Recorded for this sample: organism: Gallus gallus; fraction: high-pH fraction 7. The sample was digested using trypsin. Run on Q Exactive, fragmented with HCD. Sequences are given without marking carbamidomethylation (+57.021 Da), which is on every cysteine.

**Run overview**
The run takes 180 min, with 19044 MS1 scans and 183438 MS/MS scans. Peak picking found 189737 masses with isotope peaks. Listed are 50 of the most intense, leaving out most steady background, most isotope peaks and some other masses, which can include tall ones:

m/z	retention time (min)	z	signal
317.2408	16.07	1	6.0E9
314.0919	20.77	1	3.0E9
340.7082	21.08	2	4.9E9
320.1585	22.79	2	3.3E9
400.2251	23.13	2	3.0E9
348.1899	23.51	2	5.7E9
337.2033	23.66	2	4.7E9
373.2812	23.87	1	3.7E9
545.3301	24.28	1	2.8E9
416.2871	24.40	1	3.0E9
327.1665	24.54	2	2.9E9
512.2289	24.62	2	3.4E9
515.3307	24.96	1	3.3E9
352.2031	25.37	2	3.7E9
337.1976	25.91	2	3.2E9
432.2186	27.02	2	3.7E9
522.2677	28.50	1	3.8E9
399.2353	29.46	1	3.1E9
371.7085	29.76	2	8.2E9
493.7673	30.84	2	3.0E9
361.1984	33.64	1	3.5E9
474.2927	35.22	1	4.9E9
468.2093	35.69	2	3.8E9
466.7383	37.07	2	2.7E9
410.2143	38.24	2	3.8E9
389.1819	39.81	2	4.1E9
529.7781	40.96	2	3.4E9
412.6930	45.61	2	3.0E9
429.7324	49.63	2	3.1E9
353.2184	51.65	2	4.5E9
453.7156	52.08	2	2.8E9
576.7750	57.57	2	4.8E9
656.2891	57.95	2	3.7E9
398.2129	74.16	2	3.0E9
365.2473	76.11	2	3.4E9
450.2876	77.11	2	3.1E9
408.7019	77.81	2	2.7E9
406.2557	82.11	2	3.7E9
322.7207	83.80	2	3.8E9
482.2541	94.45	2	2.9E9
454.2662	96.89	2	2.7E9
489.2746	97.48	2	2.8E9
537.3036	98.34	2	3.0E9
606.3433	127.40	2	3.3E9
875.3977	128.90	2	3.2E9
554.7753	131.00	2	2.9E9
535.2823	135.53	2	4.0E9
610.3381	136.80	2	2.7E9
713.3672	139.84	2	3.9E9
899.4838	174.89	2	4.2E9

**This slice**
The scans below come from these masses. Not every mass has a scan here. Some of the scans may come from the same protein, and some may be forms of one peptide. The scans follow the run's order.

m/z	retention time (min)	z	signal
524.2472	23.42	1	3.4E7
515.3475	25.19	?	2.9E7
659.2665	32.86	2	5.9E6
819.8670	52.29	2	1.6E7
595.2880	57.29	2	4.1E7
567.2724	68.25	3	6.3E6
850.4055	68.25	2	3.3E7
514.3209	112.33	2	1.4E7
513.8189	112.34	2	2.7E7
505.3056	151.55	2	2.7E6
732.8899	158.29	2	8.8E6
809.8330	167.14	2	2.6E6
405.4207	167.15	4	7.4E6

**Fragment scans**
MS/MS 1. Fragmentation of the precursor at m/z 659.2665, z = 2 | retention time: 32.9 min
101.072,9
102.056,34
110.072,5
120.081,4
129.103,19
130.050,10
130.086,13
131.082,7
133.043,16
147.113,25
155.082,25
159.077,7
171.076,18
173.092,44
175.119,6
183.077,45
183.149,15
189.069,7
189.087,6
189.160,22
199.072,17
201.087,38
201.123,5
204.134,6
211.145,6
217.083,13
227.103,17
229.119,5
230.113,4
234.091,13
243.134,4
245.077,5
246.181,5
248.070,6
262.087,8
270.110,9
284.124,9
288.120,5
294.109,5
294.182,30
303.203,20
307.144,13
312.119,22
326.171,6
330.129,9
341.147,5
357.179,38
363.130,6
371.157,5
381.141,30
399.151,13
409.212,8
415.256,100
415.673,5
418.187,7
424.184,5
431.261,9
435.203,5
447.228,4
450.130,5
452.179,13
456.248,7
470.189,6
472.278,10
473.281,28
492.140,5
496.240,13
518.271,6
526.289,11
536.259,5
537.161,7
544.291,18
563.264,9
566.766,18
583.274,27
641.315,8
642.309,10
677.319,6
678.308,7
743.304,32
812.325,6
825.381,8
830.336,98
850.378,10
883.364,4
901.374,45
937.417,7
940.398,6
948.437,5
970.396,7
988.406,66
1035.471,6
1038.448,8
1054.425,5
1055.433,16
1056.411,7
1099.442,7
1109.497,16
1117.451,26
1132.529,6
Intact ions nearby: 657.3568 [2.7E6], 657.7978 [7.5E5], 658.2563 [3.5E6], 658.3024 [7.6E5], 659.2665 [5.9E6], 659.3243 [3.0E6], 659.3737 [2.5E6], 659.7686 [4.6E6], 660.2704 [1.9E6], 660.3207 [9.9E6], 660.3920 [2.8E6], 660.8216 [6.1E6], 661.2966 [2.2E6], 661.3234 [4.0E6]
Fragment assignments:
  147.11 y1 +K
  294.18 y2 +F
  409.21 y3 +D
  496.24 y4 +S
  583.27 y5 +S
  743.30 y6 +C
  830.34 y7 +S
  415.67 y7++
  901.37 y8 +A
  988.41 y9 +S
  1117.45 y10 +E
  201.09 b2 +EA
  330.13 b3 +E
  129.10 y1-H2O
  130.09 y1-NH3
  812.33 y7-H2O
  883.36 y8-H2O
  970.40 y9-H2O
  1099.44 y10-H2O
  183.08 b2-H2O
  312.12 b3-H2O
  399.15 b4-H2O
  470.19 b5-H2O
  102.06 a1
  173.09 a2
  131.08 int(SA-CO)
  159.08 int(SA)
  189.09 int(ES-CO)
  199.07 int(ES-H2O)
  217.08 int(ES)
  248.07 int(SC)
  270.11 int(AES-H2O)
  288.12 int(AES)
  450.13 int(CSSD)
  120.08 imm F
  133.04 imm C(cam)
Possible identities:
- EAESASCSSDFK [0.99]
Probably mixed in: CTDDFNGAQCK (2+, m/z 658.26): b2 262.09, y2 307.14, y3 435.20, b4 492.14, y5 563.26, y9 1054.43

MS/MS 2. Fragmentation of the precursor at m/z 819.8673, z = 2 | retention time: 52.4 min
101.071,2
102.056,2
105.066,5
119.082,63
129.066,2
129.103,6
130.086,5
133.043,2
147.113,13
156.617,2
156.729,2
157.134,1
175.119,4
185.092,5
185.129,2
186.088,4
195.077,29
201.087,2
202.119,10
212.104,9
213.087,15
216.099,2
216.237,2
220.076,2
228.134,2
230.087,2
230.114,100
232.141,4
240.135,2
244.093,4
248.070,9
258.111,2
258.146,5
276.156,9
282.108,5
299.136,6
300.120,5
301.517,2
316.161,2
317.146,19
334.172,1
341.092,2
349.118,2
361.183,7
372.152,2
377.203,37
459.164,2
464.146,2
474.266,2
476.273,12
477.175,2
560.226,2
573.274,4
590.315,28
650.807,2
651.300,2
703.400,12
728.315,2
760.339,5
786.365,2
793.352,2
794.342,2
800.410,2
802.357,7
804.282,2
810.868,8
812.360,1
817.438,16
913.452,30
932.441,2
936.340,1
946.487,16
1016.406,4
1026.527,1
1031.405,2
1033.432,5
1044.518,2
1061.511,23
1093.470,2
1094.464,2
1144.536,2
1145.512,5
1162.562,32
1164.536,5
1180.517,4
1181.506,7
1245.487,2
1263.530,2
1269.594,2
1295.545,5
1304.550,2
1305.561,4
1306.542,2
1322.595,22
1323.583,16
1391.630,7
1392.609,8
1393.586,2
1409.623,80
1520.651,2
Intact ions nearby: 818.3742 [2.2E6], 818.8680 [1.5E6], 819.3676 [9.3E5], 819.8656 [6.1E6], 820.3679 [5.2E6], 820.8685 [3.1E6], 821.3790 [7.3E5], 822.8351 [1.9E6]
Fragment assignments:
  147.11 y1 +K
  276.16 y2 +E
  377.20 y3 +T
  476.27 y4 +V
  590.32 y5 +N
  703.40 y6 +L
  817.44 y7 +N
  946.49 y8 +E
  1061.51 y9 +D
  1162.56 y10 +T
  1322.60 y11 +C
  1409.62 y12 +S
  230.11 b2 +TQ
  317.15 b3 +S
  477.18 b4 +C
  936.34 b8
  129.10 y1-H2O
  130.09 y1-NH3
  258.15 y2-H2O
  800.41 y7-NH3
  573.27 y10-NH3++
  1305.56 y11-NH3
  1520.65 y13-NH3
  760.34 y13-H2O++
  212.10 b2-H2O
  213.09 b2-NH3
  299.14 b3-H2O
  300.12 b3-NH3
  459.16 b4-H2O
  804.28 b7-H2O
  1031.41 b9-H2O
  202.12 a2
  810.87 precursor-H2O++
  216.10 int(QS)
  220.08 int(SC-CO)
  228.13 int(NL)
  244.09 int(EN)
  248.07 int(SC)
  349.12 int(SCT)
  464.15 int(SCTD)
  101.07 imm Q
  102.06 imm E
  133.04 imm C(cam)
Possible identities:
- TQSCTDENLNVTEK [0.99]

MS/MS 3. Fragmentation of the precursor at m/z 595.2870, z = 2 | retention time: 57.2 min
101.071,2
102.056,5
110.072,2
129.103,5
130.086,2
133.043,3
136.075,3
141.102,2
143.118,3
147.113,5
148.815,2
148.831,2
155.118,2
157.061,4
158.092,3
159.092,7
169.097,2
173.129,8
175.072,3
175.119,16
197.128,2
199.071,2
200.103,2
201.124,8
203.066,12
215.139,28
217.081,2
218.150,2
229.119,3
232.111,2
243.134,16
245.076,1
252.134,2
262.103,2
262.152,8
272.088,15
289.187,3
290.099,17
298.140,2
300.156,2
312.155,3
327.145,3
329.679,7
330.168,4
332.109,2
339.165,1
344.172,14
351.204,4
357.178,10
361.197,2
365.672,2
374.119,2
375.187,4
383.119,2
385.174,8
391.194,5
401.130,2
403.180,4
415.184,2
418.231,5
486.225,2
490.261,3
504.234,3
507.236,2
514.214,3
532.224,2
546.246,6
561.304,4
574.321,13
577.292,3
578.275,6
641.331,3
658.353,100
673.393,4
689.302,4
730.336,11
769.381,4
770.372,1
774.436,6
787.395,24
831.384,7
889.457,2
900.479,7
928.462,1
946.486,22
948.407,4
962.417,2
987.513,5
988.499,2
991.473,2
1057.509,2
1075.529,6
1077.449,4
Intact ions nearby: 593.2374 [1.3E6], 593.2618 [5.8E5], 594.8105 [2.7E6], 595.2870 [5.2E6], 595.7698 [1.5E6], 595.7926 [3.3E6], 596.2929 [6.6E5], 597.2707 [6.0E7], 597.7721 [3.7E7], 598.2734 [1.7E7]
Fragment assignments:
  175.12 y1 +R
  262.15 y2 +S
  391.19 y3 +E
  490.26 y4 +V
  561.30 y5 +A
  658.35 y6 +P
  329.68 y6++
  787.40 y7 +E
  900.48 y8 +L
  987.51 y9 +S
  203.07 b2 +SD
  290.10 b3 +S
  403.18 b4 +L
  532.22 b5 +E
  158.09 y1-NH3
  641.33 y6-NH3
  769.38 y7-H2O
  770.37 y7-NH3
  272.09 b3-H2O
  385.17 b4-H2O
  514.21 b5-H2O
  175.07 a2
  262.10 a3
  375.19 a4
  504.23 a5
  141.10 int(PA-CO)
  169.10 int(PA)
  173.13 int(SL-CO)
  199.07 int(ES-H2O)
  201.12 int(SL)
  215.14 int(LE-CO)
  217.08 int(ES)
  229.12 int(VE)
  243.13 int(LE)
  298.14 int(EPA)
  300.16 int(AVE)
  312.16 int(SLE-H2O)
  330.17 int(SLE)
  102.06 imm E
Possible identities:
- SDSLEPAVESR [0.99]

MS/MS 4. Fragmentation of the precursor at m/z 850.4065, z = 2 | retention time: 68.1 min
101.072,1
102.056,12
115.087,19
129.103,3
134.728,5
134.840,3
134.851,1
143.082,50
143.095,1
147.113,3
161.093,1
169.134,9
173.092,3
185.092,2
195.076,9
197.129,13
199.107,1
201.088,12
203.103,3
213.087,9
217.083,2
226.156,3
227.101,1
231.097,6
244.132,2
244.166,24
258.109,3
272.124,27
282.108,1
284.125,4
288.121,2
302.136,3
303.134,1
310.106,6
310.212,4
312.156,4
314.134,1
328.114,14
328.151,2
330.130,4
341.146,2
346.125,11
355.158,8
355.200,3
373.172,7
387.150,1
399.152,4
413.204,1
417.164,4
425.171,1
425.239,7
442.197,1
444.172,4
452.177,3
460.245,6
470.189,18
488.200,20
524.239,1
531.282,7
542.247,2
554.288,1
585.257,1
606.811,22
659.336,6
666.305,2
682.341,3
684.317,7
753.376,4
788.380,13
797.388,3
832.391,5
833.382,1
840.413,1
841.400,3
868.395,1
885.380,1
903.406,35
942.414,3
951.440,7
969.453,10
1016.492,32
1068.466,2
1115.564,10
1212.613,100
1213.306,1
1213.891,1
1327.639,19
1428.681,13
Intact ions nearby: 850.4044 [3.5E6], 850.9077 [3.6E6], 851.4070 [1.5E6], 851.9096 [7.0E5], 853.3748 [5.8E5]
Fragment assignments:
  147.11 y1 +K
  244.17 y2 +P
  460.25 y4 +SE
  531.28 y5 +A
  659.34 y6 +Q
  788.38 y7 +E
  903.41 y8 +D
  1016.49 y9 +I
  1115.56 y10 +V
  1212.61 y11 +P
  606.81 y11++
  1327.64 y12 +D
  1428.68 y13 +T
  143.08 b2 +AA
  272.12 b3 +E
  373.17 b4 +T
  488.20 b5 +D
  585.26 b6 +P
  684.32 b7 +V
  129.10 y1-H2O
  226.16 y2-H2O
  355.20 y3-H2O
  355.16 b4-H2O
  470.19 b5-H2O
  666.31 b7-H2O
  115.09 a2
  244.13 a3
  841.40 precursor-H2O++
  169.13 int(PV-CO)
  173.09 int(AE-CO)
  185.09 int(DP-CO)
  197.13 int(PV)
  199.11 int(EP-CO)
  201.09 int(AE)
  203.10 int(ET-CO)
  213.09 int(DP)
  217.08 int(TD)
  227.10 int(EP)
  231.10 int(ET)
  258.11 int(EQ)
  284.13 int(AET-H2O)
  288.12 int(ASE)
  302.14 int(AET)
  310.21 int(PVI)
  312.16 int(DPV)
  314.13 int(TDP)
  328.11 int(ETD-H2O)
  346.13 int(ETD)
  413.20 int(TDPV)
  417.16 int(AETD)
  425.24 int(DPVI)
  444.17 int(DEQA)
  682.34 int(PVIDEQ)
  101.07 imm Q
  102.06 imm E
Possible identities:
- AAETDPVIDEQASEPK [0.99]

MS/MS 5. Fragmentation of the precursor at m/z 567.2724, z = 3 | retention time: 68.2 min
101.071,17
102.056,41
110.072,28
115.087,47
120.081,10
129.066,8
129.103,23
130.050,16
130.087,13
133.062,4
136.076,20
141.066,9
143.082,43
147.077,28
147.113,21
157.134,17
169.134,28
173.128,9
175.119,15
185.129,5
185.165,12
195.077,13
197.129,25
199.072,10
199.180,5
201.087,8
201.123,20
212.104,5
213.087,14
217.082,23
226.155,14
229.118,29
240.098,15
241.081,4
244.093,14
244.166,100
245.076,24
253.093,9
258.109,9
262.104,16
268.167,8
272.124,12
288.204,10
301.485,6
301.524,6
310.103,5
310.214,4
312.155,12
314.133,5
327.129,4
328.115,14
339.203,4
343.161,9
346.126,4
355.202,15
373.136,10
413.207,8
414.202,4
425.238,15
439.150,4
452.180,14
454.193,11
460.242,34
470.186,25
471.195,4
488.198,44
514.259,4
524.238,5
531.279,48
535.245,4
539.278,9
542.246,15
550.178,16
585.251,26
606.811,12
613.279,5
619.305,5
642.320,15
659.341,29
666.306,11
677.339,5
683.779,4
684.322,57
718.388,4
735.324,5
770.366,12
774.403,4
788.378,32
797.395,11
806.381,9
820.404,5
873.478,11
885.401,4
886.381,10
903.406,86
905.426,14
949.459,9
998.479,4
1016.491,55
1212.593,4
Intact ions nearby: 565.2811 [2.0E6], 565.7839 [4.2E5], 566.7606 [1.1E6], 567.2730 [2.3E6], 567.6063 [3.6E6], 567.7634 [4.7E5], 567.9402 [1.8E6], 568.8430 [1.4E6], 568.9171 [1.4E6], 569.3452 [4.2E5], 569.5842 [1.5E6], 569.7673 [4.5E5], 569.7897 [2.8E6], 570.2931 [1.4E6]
The same neutral mass as scan 4, at another charge and at about the same time. The peaks in common include that scan's y2, y4, y5, y6, y7, y8, y9 and y11++.
Fragment assignments:
  147.11 y1 +K
  244.17 y2 +P
  460.24 y4 +SE
  531.28 y5 +A
  659.34 y6 +Q
  788.38 y7 +E
  903.41 y8 +D
  1016.49 y9 +I
  606.81 y11++ +PV
  143.08 b2 +AA
  272.12 b3 +E
  488.20 b5 +TD
  585.25 b6 +P
  684.32 b7 +V
  129.10 y1-H2O
  130.09 y1-NH3
  226.16 y2-H2O
  355.20 y3-H2O
  770.37 y7-H2O
  885.40 y8-H2O
  886.38 y8-NH3
  998.48 y9-H2O
  806.38 y15-NH3++
  470.19 b5-H2O
  666.31 b7-H2O
  115.09 a2
  169.13 int(PV-CO)
  197.13 int(PV)
  199.07 int(TD-H2O)
  201.09 int(AE)
  201.12 int(ID-CO)
  213.09 int(DP)
  217.08 int(TD)
  229.12 int(ID)
  240.10 int(EQ-H2O)
  245.08 int(DE)
  258.11 int(EQ)
  310.21 int(PVI)
  312.16 int(DPV)
  314.13 int(TDP)
  328.12 int(ETD-H2O)
  346.13 int(ETD)
  373.14 int(DEQ)
  413.21 int(TDPV)
  425.24 int(DPVI)
  101.07 imm Q
  102.06 imm E
Possible identities:
- AAETDPVIDEQASEPK [0.99]

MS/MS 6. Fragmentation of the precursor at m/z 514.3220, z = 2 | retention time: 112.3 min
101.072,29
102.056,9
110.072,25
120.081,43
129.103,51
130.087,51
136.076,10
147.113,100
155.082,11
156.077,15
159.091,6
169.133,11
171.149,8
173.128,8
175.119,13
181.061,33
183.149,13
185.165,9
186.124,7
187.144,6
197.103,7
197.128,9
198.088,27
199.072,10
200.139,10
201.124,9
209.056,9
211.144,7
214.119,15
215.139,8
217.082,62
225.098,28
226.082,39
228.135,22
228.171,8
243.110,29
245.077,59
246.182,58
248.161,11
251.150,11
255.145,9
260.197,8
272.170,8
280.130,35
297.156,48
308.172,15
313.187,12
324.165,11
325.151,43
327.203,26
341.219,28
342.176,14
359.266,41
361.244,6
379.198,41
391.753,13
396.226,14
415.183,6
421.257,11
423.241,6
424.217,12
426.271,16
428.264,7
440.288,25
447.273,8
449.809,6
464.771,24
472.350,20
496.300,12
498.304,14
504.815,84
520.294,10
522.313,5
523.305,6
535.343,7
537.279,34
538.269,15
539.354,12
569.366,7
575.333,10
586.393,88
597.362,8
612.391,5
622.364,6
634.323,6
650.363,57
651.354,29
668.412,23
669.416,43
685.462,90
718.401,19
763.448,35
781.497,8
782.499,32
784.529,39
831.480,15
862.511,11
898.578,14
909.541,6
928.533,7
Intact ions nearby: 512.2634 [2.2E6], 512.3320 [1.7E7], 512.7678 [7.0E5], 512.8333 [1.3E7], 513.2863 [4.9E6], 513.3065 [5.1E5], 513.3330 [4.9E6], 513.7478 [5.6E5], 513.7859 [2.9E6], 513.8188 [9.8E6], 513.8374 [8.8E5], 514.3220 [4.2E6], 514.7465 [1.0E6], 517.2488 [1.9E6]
Fragment assignments:
  147.11 y1 +K
  246.18 y2 +V
  359.27 y3 +L
  472.35 y4 +I
  586.39 y5 +N
  685.46 y6 +V
  784.53 y7 +V
  898.58 y8 +N
  243.11 b2 +QN
  342.18 b3 +V
  129.10 y1-H2O
  130.09 y1-NH3
  228.17 y2-H2O
  569.37 y5-NH3
  225.10 b2-H2O
  226.08 b2-NH3
  324.17 b3-H2O
  325.15 b3-NH3
  424.22 b4-NH3
  537.28 b5-H2O
  650.36 b6-H2O
  763.45 b7-H2O
  862.51 b8-H2O
  101.07 a1
  504.82 precursor-H2O++
  186.12 int(NV-CO)
  200.14 int(NI-CO)
  214.12 int(NV)
  228.14 int(NI)
  313.19 int(NVV)
  327.20 int(VNI)
  341.22 int(NIL)
  426.27 int(VVNI)
  440.29 int(VNIL)
Possible identities:
- QNVVNILVK picked at isotope +1 [0.99]

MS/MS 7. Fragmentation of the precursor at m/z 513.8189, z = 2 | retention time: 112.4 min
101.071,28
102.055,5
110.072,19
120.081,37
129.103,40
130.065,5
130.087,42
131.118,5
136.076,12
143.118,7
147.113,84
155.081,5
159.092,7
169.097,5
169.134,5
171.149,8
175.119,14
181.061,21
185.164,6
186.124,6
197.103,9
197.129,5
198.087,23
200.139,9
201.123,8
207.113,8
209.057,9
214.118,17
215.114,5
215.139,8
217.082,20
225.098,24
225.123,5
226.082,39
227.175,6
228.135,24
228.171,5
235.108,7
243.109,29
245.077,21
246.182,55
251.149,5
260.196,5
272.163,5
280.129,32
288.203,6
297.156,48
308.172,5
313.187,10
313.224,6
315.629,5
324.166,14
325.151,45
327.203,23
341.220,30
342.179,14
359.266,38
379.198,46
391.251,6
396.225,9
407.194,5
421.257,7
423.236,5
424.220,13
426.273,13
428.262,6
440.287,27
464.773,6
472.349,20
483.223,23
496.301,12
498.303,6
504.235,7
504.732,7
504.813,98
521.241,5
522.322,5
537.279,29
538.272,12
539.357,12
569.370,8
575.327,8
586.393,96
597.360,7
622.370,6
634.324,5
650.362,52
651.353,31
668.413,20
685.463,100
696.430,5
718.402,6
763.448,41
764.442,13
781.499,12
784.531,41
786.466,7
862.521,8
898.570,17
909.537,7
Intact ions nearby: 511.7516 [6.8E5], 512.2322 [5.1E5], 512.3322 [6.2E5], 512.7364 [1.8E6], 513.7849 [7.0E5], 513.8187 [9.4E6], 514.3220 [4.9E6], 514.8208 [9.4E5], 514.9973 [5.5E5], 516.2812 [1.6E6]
Fragment assignments:
  147.11 y1 +K
  246.18 y2 +V
  359.27 y3 +L
  472.35 y4 +I
  586.39 y5 +N
  685.46 y6 +V
  784.53 y7 +V
  898.57 y8 +N
  243.11 b2 +QN
  342.18 b3 +V
  129.10 y1-H2O
  130.09 y1-NH3
  228.17 y2-H2O
  569.37 y5-NH3
  225.10 b2-H2O
  226.08 b2-NH3
  324.17 b3-H2O
  325.15 b3-NH3
  423.24 b4-H2O
  424.22 b4-NH3
  537.28 b5-H2O
  650.36 b6-H2O
  651.35 b6-NH3
  763.45 b7-H2O
  862.52 b8-H2O
  101.07 a1
  215.11 a2
  504.81 precursor-H2O++
  186.12 int(NV-CO)
  200.14 int(NI-CO)
  214.12 int(NV)
  227.18 int(IL)
  228.14 int(NI)
  313.19 int(NVV)
  327.20 int(VNI)
  341.22 int(NIL)
  426.27 int(VVNI)
  440.29 int(VNIL)
Possible identities:
- QNVVNILVK [0.99]

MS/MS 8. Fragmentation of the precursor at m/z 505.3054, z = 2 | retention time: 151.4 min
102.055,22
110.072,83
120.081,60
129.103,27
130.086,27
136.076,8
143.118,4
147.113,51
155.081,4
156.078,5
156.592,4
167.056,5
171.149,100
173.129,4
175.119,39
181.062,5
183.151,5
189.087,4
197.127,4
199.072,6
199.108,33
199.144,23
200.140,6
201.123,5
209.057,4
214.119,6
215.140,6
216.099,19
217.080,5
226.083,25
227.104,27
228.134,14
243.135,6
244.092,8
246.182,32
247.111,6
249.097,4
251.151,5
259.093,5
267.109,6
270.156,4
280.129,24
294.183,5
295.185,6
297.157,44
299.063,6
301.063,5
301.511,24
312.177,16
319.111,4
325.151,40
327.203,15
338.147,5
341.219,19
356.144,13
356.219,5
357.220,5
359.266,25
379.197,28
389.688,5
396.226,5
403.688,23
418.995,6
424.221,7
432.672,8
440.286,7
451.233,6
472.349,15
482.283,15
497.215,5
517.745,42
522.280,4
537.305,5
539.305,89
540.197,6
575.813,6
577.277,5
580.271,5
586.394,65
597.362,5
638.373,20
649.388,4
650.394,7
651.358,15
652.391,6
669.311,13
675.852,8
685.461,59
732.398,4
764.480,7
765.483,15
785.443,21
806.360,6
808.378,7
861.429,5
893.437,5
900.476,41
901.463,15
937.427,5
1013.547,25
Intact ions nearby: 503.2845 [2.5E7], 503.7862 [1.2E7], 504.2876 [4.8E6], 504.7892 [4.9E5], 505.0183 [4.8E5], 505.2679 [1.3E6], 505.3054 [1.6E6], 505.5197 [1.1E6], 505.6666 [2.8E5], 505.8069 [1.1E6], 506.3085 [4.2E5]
Compared with scan 7, the neutral mass is about 17.03 Da lighter. Shared peaks include that scan's y1, y2, y3, y4, y5 and y6. Shifted by that mass: scan 7's b2 to 226.08, b3 to 325.15.
Fragment assignments:
  147.11 y1 +K
  246.18 y2 +V
  359.27 y3 +L
  472.35 y4 +I
  586.39 y5 +N
  685.46 y6 +V
  226.08 b2 +[Gln->pyro-Glu]-QN
  325.15 b3 +V
  424.22 b4 +V
  129.10 y1-H2O
  130.09 y1-NH3
  209.06 b2-NH3
  297.16 a3
  396.23 a4
  327.20 int(VNI)
  341.22 int(NIL)
  440.29 int(VNIL)
Possible identities:
- [Gln->pyro-Glu]-QNVVNILVK [0.99]

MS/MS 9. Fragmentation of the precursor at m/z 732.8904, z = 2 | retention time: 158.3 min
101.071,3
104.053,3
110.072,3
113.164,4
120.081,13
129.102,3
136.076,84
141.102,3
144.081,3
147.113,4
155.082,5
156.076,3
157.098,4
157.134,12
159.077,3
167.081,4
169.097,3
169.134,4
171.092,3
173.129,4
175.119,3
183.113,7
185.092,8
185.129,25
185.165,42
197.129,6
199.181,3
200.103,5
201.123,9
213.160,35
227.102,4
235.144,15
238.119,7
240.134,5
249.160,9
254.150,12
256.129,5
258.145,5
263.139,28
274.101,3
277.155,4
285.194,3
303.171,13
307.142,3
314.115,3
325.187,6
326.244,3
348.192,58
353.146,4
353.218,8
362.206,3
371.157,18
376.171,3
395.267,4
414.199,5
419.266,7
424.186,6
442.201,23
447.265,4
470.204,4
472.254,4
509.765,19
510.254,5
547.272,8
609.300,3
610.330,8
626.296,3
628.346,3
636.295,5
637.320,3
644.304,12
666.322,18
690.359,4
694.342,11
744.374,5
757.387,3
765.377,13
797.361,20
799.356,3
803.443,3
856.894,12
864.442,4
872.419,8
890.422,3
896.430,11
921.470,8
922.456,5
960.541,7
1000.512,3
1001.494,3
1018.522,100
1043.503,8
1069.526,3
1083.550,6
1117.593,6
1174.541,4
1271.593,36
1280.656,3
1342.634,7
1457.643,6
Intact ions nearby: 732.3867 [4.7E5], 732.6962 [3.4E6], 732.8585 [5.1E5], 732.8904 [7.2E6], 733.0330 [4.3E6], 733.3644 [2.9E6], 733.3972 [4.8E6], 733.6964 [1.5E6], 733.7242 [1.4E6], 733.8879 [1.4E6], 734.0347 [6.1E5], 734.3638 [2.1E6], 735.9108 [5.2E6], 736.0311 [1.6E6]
Fragment assignments:
  147.11 y1 +K
  547.27 y5
  694.34 y6 +F
  765.38 y7 +A
  864.44 y8 +V
  921.47 y9 +G
  1018.52 y10 +P
  509.77 y10++
  1117.59 y11 +V
  1280.66 y12 +Y
  185.13 b2 +AL
  348.19 b3 +Y
  447.27 b4 +V
  129.10 y1-H2O
  1000.51 y10-H2O
  1001.49 y10-NH3
  157.13 a2
  419.27 a4
  254.15 int(VPG)
  325.19 int(PGVA)
  353.22 int(VPGV)
  472.25 int(PGVAF)
  120.08 imm F
  136.08 imm Y
Possible identities:
- ALYVPGVAFGDIDK [0.99]

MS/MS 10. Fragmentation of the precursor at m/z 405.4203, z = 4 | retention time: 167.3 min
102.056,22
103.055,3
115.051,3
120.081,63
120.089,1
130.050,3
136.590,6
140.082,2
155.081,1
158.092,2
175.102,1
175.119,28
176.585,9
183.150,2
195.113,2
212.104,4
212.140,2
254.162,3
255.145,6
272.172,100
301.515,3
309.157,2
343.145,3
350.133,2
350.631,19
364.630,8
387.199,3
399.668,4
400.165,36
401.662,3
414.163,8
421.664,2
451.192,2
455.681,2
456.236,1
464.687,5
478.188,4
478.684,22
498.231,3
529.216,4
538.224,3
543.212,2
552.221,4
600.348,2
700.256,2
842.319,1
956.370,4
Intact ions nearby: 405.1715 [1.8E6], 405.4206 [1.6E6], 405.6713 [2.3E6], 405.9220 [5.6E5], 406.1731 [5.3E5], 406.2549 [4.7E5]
Fragment assignments:
  175.12 y1 +R
  272.17 y2 +P
  136.59 y2++
  387.20 y3 +D
  552.22 b9++
  158.09 y1-NH3
  254.16 y2-H2O
  255.15 y2-NH3
  498.23 y4-H2O
  543.21 b9-H2O++
  102.06 imm E
  120.08 imm F
Possible identities:
- YGAKECSFCEDPR [0.85]

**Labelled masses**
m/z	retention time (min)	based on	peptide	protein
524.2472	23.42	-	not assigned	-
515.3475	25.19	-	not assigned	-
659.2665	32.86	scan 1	EAESASCSSDFK	TDRD7
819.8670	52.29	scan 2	TQSCTDENLNVTEK	TDRD7
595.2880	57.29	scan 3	SDSLEPAVESR	TDRD7
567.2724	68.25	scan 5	AAETDPVIDEQASEPK	PHF14
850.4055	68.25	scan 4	AAETDPVIDEQASEPK	PHF14
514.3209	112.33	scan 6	QNVVNILVK picked at isotope +1	TDRD7
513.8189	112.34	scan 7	QNVVNILVK	TDRD7
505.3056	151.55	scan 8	[Gln->pyro-Glu]-QNVVNILVK	TDRD7
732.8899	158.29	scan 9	ALYVPGVAFGDIDK	PHF14
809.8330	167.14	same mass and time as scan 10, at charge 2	YGAKECSFCEDPR	PHF14
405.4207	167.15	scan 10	YGAKECSFCEDPR	PHF14

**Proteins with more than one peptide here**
- Scans 1, 2, 3, 6, 7 and 8: 4 peptides of Tudor domain-containing protein 7 (TDRD7, E1C3S7). These scans cover residues 324-344, 399-412 and 856-866 of its 1071 residues.
- Scans 4, 5, 9 and 10: 3 peptides of PHD finger protein 14 (PHF14, A0A8V0XAW4). These scans cover residues 119-134, 363-376 and 390-402 of its 940 residues.